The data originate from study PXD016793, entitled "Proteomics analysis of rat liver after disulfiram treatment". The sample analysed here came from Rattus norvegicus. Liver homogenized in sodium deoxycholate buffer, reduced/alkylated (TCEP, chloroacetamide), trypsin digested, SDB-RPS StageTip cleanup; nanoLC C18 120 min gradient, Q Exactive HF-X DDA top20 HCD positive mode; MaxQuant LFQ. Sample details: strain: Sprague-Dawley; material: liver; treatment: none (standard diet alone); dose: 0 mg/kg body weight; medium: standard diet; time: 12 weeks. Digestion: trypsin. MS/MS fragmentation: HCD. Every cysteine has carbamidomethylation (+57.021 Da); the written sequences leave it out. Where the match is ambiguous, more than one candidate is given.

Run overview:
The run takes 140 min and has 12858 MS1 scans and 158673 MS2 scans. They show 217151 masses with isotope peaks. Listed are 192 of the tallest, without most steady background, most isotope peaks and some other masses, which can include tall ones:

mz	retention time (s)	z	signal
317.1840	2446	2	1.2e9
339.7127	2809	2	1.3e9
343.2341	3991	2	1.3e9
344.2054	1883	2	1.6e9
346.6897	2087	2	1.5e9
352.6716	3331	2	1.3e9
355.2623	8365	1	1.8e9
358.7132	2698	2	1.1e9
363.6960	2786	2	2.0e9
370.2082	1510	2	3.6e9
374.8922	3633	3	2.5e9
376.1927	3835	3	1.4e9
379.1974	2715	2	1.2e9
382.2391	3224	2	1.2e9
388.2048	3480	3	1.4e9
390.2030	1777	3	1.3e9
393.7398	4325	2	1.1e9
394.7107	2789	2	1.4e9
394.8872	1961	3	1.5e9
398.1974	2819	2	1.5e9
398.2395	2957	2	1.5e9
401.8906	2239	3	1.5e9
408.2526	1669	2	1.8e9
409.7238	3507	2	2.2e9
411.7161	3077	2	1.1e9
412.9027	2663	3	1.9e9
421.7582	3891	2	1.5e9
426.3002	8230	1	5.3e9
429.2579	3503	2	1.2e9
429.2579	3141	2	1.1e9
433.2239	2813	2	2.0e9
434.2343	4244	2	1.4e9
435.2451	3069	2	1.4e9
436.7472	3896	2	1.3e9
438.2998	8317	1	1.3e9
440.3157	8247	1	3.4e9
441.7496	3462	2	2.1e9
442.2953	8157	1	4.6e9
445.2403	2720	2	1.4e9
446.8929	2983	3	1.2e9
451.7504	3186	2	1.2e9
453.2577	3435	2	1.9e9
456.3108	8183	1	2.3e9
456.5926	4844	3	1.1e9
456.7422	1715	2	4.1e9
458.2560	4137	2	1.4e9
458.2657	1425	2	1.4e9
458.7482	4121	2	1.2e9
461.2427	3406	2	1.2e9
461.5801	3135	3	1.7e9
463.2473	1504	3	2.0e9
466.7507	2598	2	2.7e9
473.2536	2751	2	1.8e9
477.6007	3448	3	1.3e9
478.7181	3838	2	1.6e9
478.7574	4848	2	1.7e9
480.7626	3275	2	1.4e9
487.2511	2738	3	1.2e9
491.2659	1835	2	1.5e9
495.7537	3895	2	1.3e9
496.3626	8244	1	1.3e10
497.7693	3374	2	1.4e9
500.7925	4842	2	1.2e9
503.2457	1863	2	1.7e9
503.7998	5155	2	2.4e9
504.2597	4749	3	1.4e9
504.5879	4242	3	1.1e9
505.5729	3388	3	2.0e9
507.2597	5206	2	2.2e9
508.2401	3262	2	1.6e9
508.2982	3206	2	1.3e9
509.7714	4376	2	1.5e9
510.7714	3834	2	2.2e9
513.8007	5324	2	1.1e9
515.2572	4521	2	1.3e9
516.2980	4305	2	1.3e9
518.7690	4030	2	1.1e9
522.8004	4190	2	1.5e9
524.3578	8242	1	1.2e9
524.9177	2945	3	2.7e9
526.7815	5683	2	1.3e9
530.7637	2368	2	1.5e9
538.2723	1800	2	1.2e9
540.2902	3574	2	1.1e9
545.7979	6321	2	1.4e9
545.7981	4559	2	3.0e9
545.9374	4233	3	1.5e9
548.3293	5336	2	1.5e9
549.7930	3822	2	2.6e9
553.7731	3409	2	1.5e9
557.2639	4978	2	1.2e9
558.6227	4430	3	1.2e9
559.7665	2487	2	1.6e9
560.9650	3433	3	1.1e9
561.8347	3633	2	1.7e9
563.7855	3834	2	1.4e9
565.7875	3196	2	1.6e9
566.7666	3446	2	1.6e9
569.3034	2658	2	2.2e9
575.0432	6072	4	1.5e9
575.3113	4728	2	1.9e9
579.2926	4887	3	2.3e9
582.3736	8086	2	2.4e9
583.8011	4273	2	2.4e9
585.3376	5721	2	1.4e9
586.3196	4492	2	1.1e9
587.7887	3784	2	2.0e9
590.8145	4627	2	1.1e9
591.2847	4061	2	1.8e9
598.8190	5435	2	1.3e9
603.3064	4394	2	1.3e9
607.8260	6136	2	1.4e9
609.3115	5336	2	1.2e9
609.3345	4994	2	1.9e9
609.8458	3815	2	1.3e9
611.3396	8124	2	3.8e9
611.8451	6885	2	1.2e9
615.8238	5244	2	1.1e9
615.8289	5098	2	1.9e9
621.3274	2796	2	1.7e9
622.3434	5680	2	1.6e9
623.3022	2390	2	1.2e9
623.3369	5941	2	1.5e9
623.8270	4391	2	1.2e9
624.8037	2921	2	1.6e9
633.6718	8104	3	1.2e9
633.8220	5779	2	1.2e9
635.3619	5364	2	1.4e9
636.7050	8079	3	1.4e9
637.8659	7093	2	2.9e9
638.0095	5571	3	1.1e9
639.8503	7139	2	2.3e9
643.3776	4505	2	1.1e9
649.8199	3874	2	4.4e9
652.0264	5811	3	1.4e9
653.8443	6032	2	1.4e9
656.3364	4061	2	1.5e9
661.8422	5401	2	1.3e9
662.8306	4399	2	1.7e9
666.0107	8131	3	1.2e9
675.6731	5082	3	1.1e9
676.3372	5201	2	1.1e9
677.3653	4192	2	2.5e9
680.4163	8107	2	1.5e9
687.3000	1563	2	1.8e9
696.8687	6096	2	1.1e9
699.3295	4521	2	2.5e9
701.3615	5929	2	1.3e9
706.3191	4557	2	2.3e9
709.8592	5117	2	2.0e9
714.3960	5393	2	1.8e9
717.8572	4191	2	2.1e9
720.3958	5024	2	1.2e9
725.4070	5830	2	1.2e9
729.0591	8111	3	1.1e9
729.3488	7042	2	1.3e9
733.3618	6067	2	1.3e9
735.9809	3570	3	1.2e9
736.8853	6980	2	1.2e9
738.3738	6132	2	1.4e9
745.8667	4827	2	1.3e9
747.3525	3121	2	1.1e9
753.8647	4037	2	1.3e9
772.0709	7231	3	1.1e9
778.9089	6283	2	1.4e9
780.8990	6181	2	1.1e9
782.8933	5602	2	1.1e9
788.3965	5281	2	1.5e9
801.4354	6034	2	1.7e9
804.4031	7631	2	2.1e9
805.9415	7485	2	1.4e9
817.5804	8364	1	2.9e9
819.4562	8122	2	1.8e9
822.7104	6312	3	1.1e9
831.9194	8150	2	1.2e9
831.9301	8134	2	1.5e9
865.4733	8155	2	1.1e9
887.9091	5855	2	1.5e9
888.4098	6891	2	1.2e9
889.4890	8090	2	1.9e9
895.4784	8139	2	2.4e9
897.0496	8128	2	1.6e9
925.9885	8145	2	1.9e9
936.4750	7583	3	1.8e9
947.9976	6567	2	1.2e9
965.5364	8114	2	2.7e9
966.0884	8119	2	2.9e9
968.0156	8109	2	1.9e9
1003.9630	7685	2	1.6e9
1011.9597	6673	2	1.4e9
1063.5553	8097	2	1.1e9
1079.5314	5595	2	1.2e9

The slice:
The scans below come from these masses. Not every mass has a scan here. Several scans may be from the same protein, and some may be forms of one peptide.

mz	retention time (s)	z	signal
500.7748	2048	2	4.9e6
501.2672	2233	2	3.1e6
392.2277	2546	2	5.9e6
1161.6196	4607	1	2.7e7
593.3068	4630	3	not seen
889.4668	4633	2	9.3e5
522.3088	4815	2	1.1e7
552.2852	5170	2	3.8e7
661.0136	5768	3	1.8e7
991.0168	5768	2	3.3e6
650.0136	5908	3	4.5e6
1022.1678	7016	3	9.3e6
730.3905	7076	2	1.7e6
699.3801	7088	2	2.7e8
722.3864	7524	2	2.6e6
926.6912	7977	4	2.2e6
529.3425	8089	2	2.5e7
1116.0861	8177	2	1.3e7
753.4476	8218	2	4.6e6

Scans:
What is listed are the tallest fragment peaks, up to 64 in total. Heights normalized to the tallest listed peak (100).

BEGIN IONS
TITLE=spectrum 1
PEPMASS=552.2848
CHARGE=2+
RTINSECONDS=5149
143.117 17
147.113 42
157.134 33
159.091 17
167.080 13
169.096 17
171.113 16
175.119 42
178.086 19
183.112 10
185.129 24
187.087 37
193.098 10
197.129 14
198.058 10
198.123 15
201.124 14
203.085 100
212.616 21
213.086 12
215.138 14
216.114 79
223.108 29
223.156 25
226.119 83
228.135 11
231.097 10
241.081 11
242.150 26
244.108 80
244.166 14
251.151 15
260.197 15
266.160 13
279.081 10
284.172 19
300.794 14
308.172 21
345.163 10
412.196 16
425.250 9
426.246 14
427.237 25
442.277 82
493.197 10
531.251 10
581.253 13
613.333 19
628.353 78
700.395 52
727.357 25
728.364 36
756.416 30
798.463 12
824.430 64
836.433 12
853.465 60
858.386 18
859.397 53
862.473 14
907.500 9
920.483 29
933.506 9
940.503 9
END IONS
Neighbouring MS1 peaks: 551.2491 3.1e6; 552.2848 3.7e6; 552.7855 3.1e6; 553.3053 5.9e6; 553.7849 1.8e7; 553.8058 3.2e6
First choice: YSPQWPGIR
Confidence in the match: 99%
Protein: 3-oxo-5-alpha-steroid 4-dehydrogenase 1 (Srd5a1, P24008)
Fragment assignments: W immonium = 159.091, y1 = 175.119, a2 = 223.108, internal PQW = 412.196, y4-NH3 = 425.250, y7++ = 427.237, y4 = 442.277, y5 = 628.353, y6 = 756.416, y7-NH3 = 836.433, y7 = 853.465, y8 = 940.503

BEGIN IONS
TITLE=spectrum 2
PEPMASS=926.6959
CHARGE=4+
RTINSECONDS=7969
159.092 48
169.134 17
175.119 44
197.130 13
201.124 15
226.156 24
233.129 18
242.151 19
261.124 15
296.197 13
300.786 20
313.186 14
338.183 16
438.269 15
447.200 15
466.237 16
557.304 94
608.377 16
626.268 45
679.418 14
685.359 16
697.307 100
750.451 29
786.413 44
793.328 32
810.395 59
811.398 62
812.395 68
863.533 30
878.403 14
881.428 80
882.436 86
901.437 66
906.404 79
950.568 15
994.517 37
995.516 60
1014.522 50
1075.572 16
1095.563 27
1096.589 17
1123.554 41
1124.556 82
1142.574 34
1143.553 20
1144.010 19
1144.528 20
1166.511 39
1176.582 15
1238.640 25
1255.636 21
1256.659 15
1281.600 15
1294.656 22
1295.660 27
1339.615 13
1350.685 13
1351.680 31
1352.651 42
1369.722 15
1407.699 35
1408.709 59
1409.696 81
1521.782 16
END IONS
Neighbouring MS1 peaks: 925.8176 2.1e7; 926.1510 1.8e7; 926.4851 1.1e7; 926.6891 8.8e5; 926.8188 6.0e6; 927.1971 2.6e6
First choice: HGNPNSEGLPYWPVLDHDEQYLQLDTQPAVDR
Confidence in the match: 90%
Protein: Acylcarnitine hydrolase (Ces2c, O70631)
Fragment assignments: W immonium = 159.092, y1 = 175.119, internal PYW = 447.200, y5 = 557.304, y6 = 685.359, y7 = 786.413, b8 = 793.328, y8 = 901.437, b9 = 906.404, y9 = 1014.522, y10-H2O = 1124.556, y10 = 1142.574, b11 = 1166.511, y20++ = 1176.582, y11-NH3 = 1238.640, b22++ = 1281.600
Likely co-fragmented peptide: SPKPVVAAISGSCLGGGLELAIACQYR, charge 3, m/z 925.48; its peaks: b3 = 313.186, y2 = 338.183, b6 = 608.377, y4 = 626.268, b7 = 679.418, y5 = 697.307, b8 = 750.451, y6 = 810.395, b9 = 863.533, y7 = 881.428, b10 = 950.568, y8 = 994.517, y9 = 1123.554, y12 = 1350.685, y13 = 1407.699

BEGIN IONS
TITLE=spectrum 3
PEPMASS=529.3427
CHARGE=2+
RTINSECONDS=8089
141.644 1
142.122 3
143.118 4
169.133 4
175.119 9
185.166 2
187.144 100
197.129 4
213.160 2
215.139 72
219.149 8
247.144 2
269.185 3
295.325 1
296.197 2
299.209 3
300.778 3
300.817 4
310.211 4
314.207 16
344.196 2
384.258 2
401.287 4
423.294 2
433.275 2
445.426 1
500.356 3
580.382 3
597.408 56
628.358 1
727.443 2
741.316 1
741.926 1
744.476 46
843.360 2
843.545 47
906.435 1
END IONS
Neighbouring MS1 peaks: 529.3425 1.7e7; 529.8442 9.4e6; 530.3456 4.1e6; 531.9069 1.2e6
First choice: TLVFPVLIR
Confidence in the match: 99%
Protein: 3-oxo-5-alpha-steroid 4-dehydrogenase 1 (Srd5a1, P24008)
Fragment assignments: y1 = 175.119, internal LV-CO = 185.166, a2 = 187.144, b2-H2O = 197.129, internal LV = 213.160, b2 = 215.139, internal VF-CO = 219.149, internal VF = 247.144, b3-H2O = 296.197, y5++ = 299.209, internal PVL = 310.211, b3 = 314.207, internal VFP = 344.196, y3-NH3 = 384.258, y3 = 401.287, internal PVLI = 423.294, y4 = 500.356, y5-NH3 = 580.382, y5 = 597.408, y6-NH3 = 727.443, y6 = 744.476, y7 = 843.545

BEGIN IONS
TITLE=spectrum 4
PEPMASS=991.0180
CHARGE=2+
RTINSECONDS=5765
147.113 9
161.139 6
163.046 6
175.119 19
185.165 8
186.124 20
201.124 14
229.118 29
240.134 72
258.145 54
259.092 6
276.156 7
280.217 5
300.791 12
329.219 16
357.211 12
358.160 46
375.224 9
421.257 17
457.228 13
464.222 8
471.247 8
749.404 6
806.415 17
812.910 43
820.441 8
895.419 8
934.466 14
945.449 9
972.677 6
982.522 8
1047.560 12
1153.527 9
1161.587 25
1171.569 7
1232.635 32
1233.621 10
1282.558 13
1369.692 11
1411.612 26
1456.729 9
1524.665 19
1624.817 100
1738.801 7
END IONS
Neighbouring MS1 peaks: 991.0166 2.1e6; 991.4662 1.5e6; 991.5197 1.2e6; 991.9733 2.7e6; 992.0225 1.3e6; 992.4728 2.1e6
First choice: GSLVPASHANLQAAQDFVR
Confidence in the match: 99%
Protein: Inter-alpha-trypsin inhibitor heavy chain H1 (Itih1, B2RYM3)
Fragment assignments: y1 = 175.119, internal SL = 201.124, b3-H2O = 240.134, b3 = 258.145, a4 = 329.219, b4 = 357.211, y3 = 421.257, internal PASHA = 464.222, b8 = 749.404, y7 = 806.415, y15++ = 812.910, b9 = 820.441, b10 = 934.466, b11 = 1047.560, y10 = 1161.587, y11 = 1232.635, y12 = 1369.692, y13 = 1456.729, y15 = 1624.817

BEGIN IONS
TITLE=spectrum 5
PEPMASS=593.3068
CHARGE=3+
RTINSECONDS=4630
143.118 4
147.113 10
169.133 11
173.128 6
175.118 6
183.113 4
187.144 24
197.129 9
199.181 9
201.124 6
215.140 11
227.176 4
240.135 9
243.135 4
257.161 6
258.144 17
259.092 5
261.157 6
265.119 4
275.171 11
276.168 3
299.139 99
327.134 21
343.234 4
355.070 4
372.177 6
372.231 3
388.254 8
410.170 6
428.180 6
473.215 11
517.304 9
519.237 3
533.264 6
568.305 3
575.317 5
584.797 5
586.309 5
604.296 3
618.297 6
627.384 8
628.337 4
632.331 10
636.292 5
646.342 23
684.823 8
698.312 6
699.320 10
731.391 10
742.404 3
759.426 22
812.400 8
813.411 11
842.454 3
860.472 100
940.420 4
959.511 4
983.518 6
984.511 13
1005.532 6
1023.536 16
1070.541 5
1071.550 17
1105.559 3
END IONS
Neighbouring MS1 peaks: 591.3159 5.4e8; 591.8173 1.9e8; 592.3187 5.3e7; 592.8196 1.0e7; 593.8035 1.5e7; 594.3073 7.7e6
First choice: FAHYVITSQVVNSANK
Confidence in the match: 60%
Protein: Inter-alpha-trypsin inhibitor heavy chain H1 (Itih1, B2RYM3), if the peptide is right
Fragment assignments: y1 = 147.113, y2 = 261.157, b4 = 519.237, y5 = 533.264, b5 = 618.297, y6 = 632.331, b6 = 731.391

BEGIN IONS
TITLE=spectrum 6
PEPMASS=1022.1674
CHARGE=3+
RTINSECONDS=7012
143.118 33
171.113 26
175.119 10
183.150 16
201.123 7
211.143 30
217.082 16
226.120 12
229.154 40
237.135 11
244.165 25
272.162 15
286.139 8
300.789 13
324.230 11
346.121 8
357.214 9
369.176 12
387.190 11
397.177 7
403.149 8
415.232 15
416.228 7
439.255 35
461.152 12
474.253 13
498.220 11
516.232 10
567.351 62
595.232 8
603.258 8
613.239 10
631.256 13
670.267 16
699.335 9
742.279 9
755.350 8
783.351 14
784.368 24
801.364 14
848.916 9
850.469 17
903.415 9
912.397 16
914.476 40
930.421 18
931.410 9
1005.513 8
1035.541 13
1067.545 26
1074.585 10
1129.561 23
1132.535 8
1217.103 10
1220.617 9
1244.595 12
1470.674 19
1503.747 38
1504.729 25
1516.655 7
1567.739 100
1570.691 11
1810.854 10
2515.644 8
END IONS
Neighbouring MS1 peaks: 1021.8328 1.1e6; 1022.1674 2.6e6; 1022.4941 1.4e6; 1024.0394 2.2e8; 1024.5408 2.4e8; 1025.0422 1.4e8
First choice: GLTDEDGLEPIIDKPPEDSQPLEM(ox)VGPR selected as M+1
Confidence in the match: 95%
Protein: Inter-alpha-trypsin inhibitor heavy chain H1 (Itih1, B2RYM3)
Fragment assignments: a2 = 143.118, b2 = 171.113, y1 = 175.119, internal PI-CO = 183.150, internal PI = 211.143, internal TD = 217.082, internal QP = 226.120, a3 = 244.165, b3 = 272.162, internal DGL = 286.139, internal PII = 324.230, internal IDK = 357.214, b4-H2O = 369.176, b4 = 387.190, internal PIID = 439.255, internal TDED = 461.152, b5-H2O = 498.220, b5 = 516.232, internal PIIDK = 567.351, a6 = 603.258, b6-H2O = 613.239, b6 = 631.256, b7-H2O = 670.267, b8-H2O = 783.351, y14++ = 784.368, b8 = 801.364, b9-H2O = 912.397, y8 = 914.476, b9 = 930.421, y19-CH4SO++ = 1035.541, y19++ = 1067.545, y10 = 1129.561, y22++ = 1217.103, y11 = 1244.595, y13 = 1470.674, y27++ = 1503.747, y14 = 1567.739, y16 = 1810.854

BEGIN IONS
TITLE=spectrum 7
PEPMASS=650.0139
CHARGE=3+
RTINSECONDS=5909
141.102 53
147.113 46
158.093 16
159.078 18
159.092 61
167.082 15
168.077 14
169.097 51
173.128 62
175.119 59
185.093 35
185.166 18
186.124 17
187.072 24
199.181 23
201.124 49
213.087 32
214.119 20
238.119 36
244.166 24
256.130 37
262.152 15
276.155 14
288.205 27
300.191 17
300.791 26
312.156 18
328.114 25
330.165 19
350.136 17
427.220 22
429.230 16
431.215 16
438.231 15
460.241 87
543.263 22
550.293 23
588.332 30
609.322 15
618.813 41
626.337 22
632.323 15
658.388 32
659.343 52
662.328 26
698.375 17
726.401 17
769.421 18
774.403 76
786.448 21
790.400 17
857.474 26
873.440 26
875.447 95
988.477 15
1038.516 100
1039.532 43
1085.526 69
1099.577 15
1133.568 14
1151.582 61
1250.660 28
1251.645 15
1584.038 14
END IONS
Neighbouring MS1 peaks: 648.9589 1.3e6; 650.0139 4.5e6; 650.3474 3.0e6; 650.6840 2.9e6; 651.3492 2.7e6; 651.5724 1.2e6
First choice: APSIETVVLYTGEKPSEK
Confidence in the match: 99%
Protein: Large ribosomal subunit protein bL32m (Mrpl32, D4AEG6)
Fragment assignments: a2 = 141.102, y1 = 147.113, b2 = 169.097, b3-H2O = 238.119, b3 = 256.130, y2 = 276.155, internal TVV = 300.191, internal SIE-H2O = 312.156, internal SIE = 330.165, internal PSIE = 427.220, y8-H2O++ = 429.230, internal SIET = 431.215, y8++ = 438.231, y4 = 460.241, y5 = 588.332, y17+++ = 626.337, b7 = 698.375, y7 = 774.403, y14++ = 790.400, y8 = 875.447, y9 = 1038.516, y10-H2O = 1133.568, y10 = 1151.582, y11 = 1250.660

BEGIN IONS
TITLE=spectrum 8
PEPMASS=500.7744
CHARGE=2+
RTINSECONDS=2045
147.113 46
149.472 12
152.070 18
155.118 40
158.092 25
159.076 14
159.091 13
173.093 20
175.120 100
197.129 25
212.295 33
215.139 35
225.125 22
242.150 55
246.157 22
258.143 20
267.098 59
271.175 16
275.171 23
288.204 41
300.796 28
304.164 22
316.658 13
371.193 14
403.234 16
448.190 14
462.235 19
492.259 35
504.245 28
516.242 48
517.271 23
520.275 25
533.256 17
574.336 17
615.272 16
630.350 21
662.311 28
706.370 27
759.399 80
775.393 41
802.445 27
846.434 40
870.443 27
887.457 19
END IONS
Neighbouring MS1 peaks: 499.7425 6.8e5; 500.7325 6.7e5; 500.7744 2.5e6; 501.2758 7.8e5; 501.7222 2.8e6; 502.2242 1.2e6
First choice: IQELNGAQK
Confidence in the match: 99%
Protein: Acylcarnitine hydrolase (Ces2c, O70631)
Fragment assignments: y1 = 147.113, b2-NH3 = 225.125, b2 = 242.150, y2-NH3 = 258.143, y2 = 275.171, b3 = 371.193, y4 = 403.234, prec-NH3++ = 492.259, y5 = 517.271, y6 = 630.350, y7 = 759.399, y8-NH3 = 870.443, y8 = 887.457

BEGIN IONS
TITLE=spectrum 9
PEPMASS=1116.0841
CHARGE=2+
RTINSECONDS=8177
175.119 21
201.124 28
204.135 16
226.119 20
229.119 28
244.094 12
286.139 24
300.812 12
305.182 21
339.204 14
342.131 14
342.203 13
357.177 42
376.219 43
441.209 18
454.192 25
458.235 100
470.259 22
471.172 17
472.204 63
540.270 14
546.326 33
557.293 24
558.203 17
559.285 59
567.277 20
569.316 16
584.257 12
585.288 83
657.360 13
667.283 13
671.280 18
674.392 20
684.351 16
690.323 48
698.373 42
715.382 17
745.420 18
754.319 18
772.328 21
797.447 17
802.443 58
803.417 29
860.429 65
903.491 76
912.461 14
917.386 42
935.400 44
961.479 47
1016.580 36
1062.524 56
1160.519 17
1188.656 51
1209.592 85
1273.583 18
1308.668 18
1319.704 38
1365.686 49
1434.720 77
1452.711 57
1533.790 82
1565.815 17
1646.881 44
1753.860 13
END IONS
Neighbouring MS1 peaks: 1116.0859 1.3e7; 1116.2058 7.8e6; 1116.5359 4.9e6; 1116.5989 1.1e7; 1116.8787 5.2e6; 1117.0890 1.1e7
First choice: DLGADIIVDMATLTGAQGIATGK
Confidence in the match: 99%
Protein: Aminopeptidase-like 1 (Npepl1, A0A8I5Y6D5)
Fragment assignments: a2 = 201.124, y2 = 204.135, b2 = 229.119, internal GAD = 244.094, b3 = 286.139, y3 = 305.182, internal DII = 342.203, b4 = 357.177, y4 = 376.219, b5-H2O = 454.192, b5 = 472.204, y6 = 546.326, a6 = 557.293, b6-H2O = 567.277, b6 = 585.288, y7-NH3 = 657.360, b7 = 698.373, y8 = 745.420, b8 = 797.447, y9 = 802.443, y10 = 903.491, b9 = 912.461, y11 = 1016.580, y13 = 1188.656, y14 = 1319.704, y15 = 1434.720, y16 = 1533.790, y17 = 1646.881

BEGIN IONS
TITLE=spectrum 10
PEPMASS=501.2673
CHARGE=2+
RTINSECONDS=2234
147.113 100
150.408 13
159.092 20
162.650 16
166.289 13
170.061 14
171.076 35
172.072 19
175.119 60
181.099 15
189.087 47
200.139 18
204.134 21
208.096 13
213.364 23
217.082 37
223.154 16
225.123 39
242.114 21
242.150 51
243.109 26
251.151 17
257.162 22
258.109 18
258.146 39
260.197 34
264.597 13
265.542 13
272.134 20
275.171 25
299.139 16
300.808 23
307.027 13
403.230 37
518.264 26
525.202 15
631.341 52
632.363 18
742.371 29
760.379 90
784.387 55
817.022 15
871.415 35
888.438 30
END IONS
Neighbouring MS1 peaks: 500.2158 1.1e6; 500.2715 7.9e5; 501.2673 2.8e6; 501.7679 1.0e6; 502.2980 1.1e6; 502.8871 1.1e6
Against scan 8, the neutral mass is about 0.99 Da heavier. The peaks in common include scan 8's b2, y1, y2 and y4. Moved by the same mass: that scan's y6 to 631.341, y7 to 760.379, y8 to 888.438.
First choice: IQELN(deam)GAQK
Confidence in the match: 99%
Protein: Acylcarnitine hydrolase (Ces2c, O70631)
Fragment assignments: y1 = 147.113, b2-NH3 = 225.123, b2 = 242.150, y2-H2O = 257.162, internal QE = 258.109, y2-NH3 = 258.146, y2 = 275.171, y4 = 403.230, y6 = 631.341, y7-H2O = 742.371, y7 = 760.379, y8-NH3 = 871.415, y8 = 888.438

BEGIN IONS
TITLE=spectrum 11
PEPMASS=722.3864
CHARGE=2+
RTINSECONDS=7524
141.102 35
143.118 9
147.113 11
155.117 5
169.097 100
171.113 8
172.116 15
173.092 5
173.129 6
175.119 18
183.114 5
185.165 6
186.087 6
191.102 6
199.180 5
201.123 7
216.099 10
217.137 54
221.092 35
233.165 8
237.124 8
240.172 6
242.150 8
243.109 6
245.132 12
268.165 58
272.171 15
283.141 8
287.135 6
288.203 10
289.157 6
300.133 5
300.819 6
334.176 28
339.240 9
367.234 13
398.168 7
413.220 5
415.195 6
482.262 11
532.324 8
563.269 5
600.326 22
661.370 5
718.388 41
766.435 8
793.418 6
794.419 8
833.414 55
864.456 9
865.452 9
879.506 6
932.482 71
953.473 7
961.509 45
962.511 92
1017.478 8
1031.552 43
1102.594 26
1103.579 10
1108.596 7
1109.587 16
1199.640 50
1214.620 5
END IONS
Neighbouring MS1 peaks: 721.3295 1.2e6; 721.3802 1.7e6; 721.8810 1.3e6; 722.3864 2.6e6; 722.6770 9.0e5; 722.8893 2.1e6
First choice: MIPAVVDGEFLPR
Confidence in the match: 99%
Protein: Acylcarnitine hydrolase (Ces2c, O70631)
Fragment assignments: y1 = 175.119, a2 = 217.137, b2 = 245.132, internal PAV = 268.165, y2 = 272.171, internal PAVV = 367.234, b4 = 413.220, internal PAVVD = 482.262, y4 = 532.324, y11++ = 600.326, y5 = 661.370, y6 = 718.388, y7 = 833.414, y8 = 932.482, y9 = 1031.552, y10 = 1102.594, y11 = 1199.640
Likely co-fragmented peptide: YGLFPANYVELR, charge 2, m/z 721.38; its peaks: b2 = 221.092, y2 = 288.203, b3 = 334.176, y6 = 793.418, y7 = 864.456, y8 = 961.509

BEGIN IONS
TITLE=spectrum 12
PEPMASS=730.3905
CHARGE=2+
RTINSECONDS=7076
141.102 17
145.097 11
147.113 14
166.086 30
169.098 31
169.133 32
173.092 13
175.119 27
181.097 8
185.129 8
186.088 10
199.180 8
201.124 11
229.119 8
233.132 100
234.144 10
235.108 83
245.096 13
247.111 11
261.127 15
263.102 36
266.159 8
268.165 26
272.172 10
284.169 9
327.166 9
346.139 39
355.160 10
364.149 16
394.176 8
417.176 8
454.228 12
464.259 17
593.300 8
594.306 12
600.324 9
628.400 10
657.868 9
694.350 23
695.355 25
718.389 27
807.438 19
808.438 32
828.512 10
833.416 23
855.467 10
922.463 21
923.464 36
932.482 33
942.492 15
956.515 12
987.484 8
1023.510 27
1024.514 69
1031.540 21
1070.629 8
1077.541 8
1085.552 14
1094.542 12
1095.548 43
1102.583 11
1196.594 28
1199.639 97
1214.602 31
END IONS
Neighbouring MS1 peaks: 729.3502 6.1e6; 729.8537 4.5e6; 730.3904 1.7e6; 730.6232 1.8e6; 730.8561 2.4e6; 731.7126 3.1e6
Against scan 11, the neutral mass is about 16.01 Da heavier. Recurring here: scan 11's y2, y6, y7, y8, y9, y10, y11 and y11++.
First choice: M(ox)IPAVVDGEFLPR
Confidence in the match: 90%
Protein: Acylcarnitine hydrolase (Ces2c, O70631)
Fragment assignments: y1 = 175.119, a2 = 233.132, b2 = 261.127, internal PAV = 268.165, y2 = 272.172, y11++ = 600.324, y6 = 718.389, y7 = 833.416, y8 = 932.482, y9 = 1031.540, y10-NH3 = 1085.552, y10 = 1102.583, y11 = 1199.639
Likely co-fragmented peptide: DFTATDLTEFAAR, charge 2, m/z 729.35; its peaks: b2 = 263.102, b3 = 364.149, y4 = 464.259, y5 = 593.300, y6 = 694.350, y7 = 807.438, y8 = 922.463, y9 = 1023.510, y10 = 1094.542

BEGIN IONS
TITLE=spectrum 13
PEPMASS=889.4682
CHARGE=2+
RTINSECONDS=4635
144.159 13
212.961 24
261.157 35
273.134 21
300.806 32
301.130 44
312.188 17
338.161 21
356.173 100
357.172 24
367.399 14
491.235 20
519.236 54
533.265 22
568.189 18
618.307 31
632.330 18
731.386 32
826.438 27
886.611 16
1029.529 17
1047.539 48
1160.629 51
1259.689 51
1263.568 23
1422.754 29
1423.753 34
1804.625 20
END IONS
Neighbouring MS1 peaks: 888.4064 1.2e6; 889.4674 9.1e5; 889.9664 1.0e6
First choice: FAHYVITSQVVNSANK
Confidence in the match: 99%
Protein: Inter-alpha-trypsin inhibitor heavy chain H1 (Itih1, B2RYM3)
Fragment assignments: y2 = 261.157, internal HY-CO = 273.134, internal HY = 301.130, b3-H2O = 338.161, b3 = 356.173, b4 = 519.236, y5 = 533.265, b5 = 618.307, y6 = 632.330, b6 = 731.386, b9-H2O = 1029.529, b9 = 1047.539, y11 = 1160.629, y12 = 1259.689, y13 = 1422.754, y13 isotope = 1423.753

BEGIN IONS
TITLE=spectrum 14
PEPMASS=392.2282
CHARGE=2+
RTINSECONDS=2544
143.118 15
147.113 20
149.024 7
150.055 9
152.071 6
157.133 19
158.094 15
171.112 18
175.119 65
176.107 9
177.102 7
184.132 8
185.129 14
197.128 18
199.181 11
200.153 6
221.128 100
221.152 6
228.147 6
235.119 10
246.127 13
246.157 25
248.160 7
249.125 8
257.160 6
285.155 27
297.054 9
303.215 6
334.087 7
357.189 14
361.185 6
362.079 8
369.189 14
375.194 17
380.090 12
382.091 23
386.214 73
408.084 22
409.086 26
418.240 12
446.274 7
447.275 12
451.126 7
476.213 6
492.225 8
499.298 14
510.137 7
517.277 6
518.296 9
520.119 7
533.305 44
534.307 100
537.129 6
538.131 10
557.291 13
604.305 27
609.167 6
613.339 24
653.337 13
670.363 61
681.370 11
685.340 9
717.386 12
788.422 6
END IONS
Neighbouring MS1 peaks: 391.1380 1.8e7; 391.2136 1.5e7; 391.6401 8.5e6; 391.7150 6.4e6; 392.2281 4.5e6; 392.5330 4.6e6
First choice: LGNLPNR
Confidence in the match: 99%
Protein: 3-oxo-5-alpha-steroid 4-dehydrogenase 1 (Srd5a1, P24008)
Fragment assignments: a2 = 143.118, y1-NH3 = 158.094, b2 = 171.112, y1 = 175.119, a3 = 257.160, b3 = 285.155, y3-NH3 = 369.189, y3 = 386.214, y4 = 499.298, y5 = 613.339, y6-NH3 = 653.337, y6 = 670.363
Likely co-fragmented peptide: NCLALADDRK, charge 3, m/z 392.53; its peaks: y1 = 147.113, y2 = 303.215, y3 = 418.240, y5 = 604.305, y6 = 717.386, y7 = 788.422

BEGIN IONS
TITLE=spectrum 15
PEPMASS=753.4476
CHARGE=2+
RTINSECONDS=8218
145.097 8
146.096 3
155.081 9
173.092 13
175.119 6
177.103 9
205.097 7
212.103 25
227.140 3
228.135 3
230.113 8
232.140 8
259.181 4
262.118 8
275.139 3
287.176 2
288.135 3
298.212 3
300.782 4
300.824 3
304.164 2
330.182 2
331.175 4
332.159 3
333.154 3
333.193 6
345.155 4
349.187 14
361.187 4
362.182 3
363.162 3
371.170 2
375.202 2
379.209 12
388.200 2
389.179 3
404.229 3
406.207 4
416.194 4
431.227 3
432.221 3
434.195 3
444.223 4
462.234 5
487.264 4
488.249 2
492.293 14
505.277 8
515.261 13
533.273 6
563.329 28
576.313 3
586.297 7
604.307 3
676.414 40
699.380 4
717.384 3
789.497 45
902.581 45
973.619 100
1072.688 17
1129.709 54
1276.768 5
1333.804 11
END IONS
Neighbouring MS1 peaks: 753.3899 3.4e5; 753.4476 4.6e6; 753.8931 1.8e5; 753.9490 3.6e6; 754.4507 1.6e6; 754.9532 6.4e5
First choice: ATGFGVALLLALFGR
Confidence in the match: 99%
Protein: Aminopeptidase-like 1 (Npepl1, A0A8I5Y6D5)
Fragment assignments: a2 = 145.097, b2-H2O = 155.081, b2 = 173.092, y1 = 175.119, internal GF-CO = 177.103, internal GF = 205.097, b3-H2O = 212.103, internal GVA = 228.135, b3 = 230.113, y2 = 232.140, internal GFG = 262.118, internal ALL = 298.212, internal FGV = 304.164, internal GFGV = 361.187, y3-NH3 = 362.182, internal FGVA = 375.202, y3 = 379.209, b5-H2O = 416.194, y4 = 492.293, a6 = 505.277, b6-H2O = 515.261, b6 = 533.273, y5 = 563.329, a7 = 576.313, b7-H2O = 586.297, b7 = 604.307, y6 = 676.414, b8-H2O = 699.380, y7 = 789.497, y8 = 902.581, y9 = 973.619, y10 = 1072.688, y11 = 1129.709, y12 = 1276.768, y13 = 1333.804

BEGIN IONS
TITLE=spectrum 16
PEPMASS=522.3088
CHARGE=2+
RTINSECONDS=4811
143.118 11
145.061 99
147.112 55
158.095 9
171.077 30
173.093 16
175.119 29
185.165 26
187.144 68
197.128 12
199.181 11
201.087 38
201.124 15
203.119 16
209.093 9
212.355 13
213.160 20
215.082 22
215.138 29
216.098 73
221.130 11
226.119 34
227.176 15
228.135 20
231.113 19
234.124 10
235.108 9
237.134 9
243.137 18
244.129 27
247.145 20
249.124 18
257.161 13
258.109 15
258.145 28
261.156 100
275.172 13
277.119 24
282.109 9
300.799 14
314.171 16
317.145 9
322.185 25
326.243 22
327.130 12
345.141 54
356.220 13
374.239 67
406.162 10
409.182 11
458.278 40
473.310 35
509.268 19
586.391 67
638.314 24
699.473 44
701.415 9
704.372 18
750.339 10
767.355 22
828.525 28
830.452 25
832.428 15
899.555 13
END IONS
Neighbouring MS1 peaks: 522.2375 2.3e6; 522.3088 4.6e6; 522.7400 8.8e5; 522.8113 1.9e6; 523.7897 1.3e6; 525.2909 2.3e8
First choice: SGAEILVINK
Confidence in the match: 99%
Protein: Acylcarnitine hydrolase (Ces2c, O70631)
Fragment assignments: b2 = 145.061, y1 = 147.112, internal AE-CO = 173.093, internal LV-CO = 185.165, internal IL-CO = 199.181, internal AE = 201.087, internal LV = 213.160, b3 = 216.098, internal IL = 227.176, internal IN = 228.135, y2-NH3 = 244.129, internal GAE = 258.109, y2 = 261.156, internal AEI = 314.171, a4 = 317.145, internal ILV = 326.243, b4-H2O = 327.130, b4 = 345.141, internal EIL = 356.220, y3 = 374.239, y4 = 473.310, y5 = 586.391, y6 = 699.473, y7 = 828.525, y8 = 899.555

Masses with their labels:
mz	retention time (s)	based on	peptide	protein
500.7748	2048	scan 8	IQELNGAQK	Ces2c
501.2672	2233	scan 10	IQELN(deam)GAQK	Ces2c
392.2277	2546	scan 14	LGNLPNR	Srd5a1
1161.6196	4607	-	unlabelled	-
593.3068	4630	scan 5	FAHYVITSQVVNSANK (uncertain)	Itih1, if the peptide is right
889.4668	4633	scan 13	FAHYVITSQVVNSANK	Itih1
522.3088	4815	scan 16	SGAEILVINK	Ces2c
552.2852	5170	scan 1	YSPQWPGIR	Srd5a1
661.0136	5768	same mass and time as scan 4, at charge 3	GSLVPASHANLQAAQDFVR	Itih1
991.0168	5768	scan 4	GSLVPASHANLQAAQDFVR	Itih1
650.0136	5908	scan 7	APSIETVVLYTGEKPSEK	Mrpl32
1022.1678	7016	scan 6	GLTDEDGLEPIIDKPPEDSQPLEM(ox)VGPR selected as M+1	Itih1
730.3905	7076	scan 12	M(ox)IPAVVDGEFLPR	Ces2c
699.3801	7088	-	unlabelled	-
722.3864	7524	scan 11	MIPAVVDGEFLPR	Ces2c
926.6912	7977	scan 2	HGNPNSEGLPYWPVLDHDEQYLQLDTQPAVDR	Ces2c
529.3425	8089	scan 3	TLVFPVLIR	Srd5a1
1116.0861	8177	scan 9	DLGADIIVDMATLTGAQGIATGK	Npepl1
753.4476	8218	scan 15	ATGFGVALLLALFGR	Npepl1

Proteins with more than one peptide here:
- Scans 1, 3 and 14: 3 peptides of 3-oxo-5-alpha-steroid 4-dehydrogenase 1 (Srd5a1, P24008). These scans cover residues 41-49, 79-85 and 99-107 of its 259 residues.
- Scans 2, 8, 10, 11, 12 and 16: 4 peptides of Acylcarnitine hydrolase (Ces2c, O70631). These scans cover residues 298-307, 311-323, 499-530 and 548-556 of its 561 residues.
- Scans 4, 6 and 13: 3 peptides of Inter-alpha-trypsin inhibitor heavy chain H1 (Itih1, B2RYM3). These scans cover residues 60-75, 336-354 and 607-634 of its 904 residues. Scan 5 may belong here too.
- Scans 9 and 15: 2 peptides of Aminopeptidase-like 1 (Npepl1, A0A8I5Y6D5). These scans cover residues 401-423 and 517-531 of its 566 residues.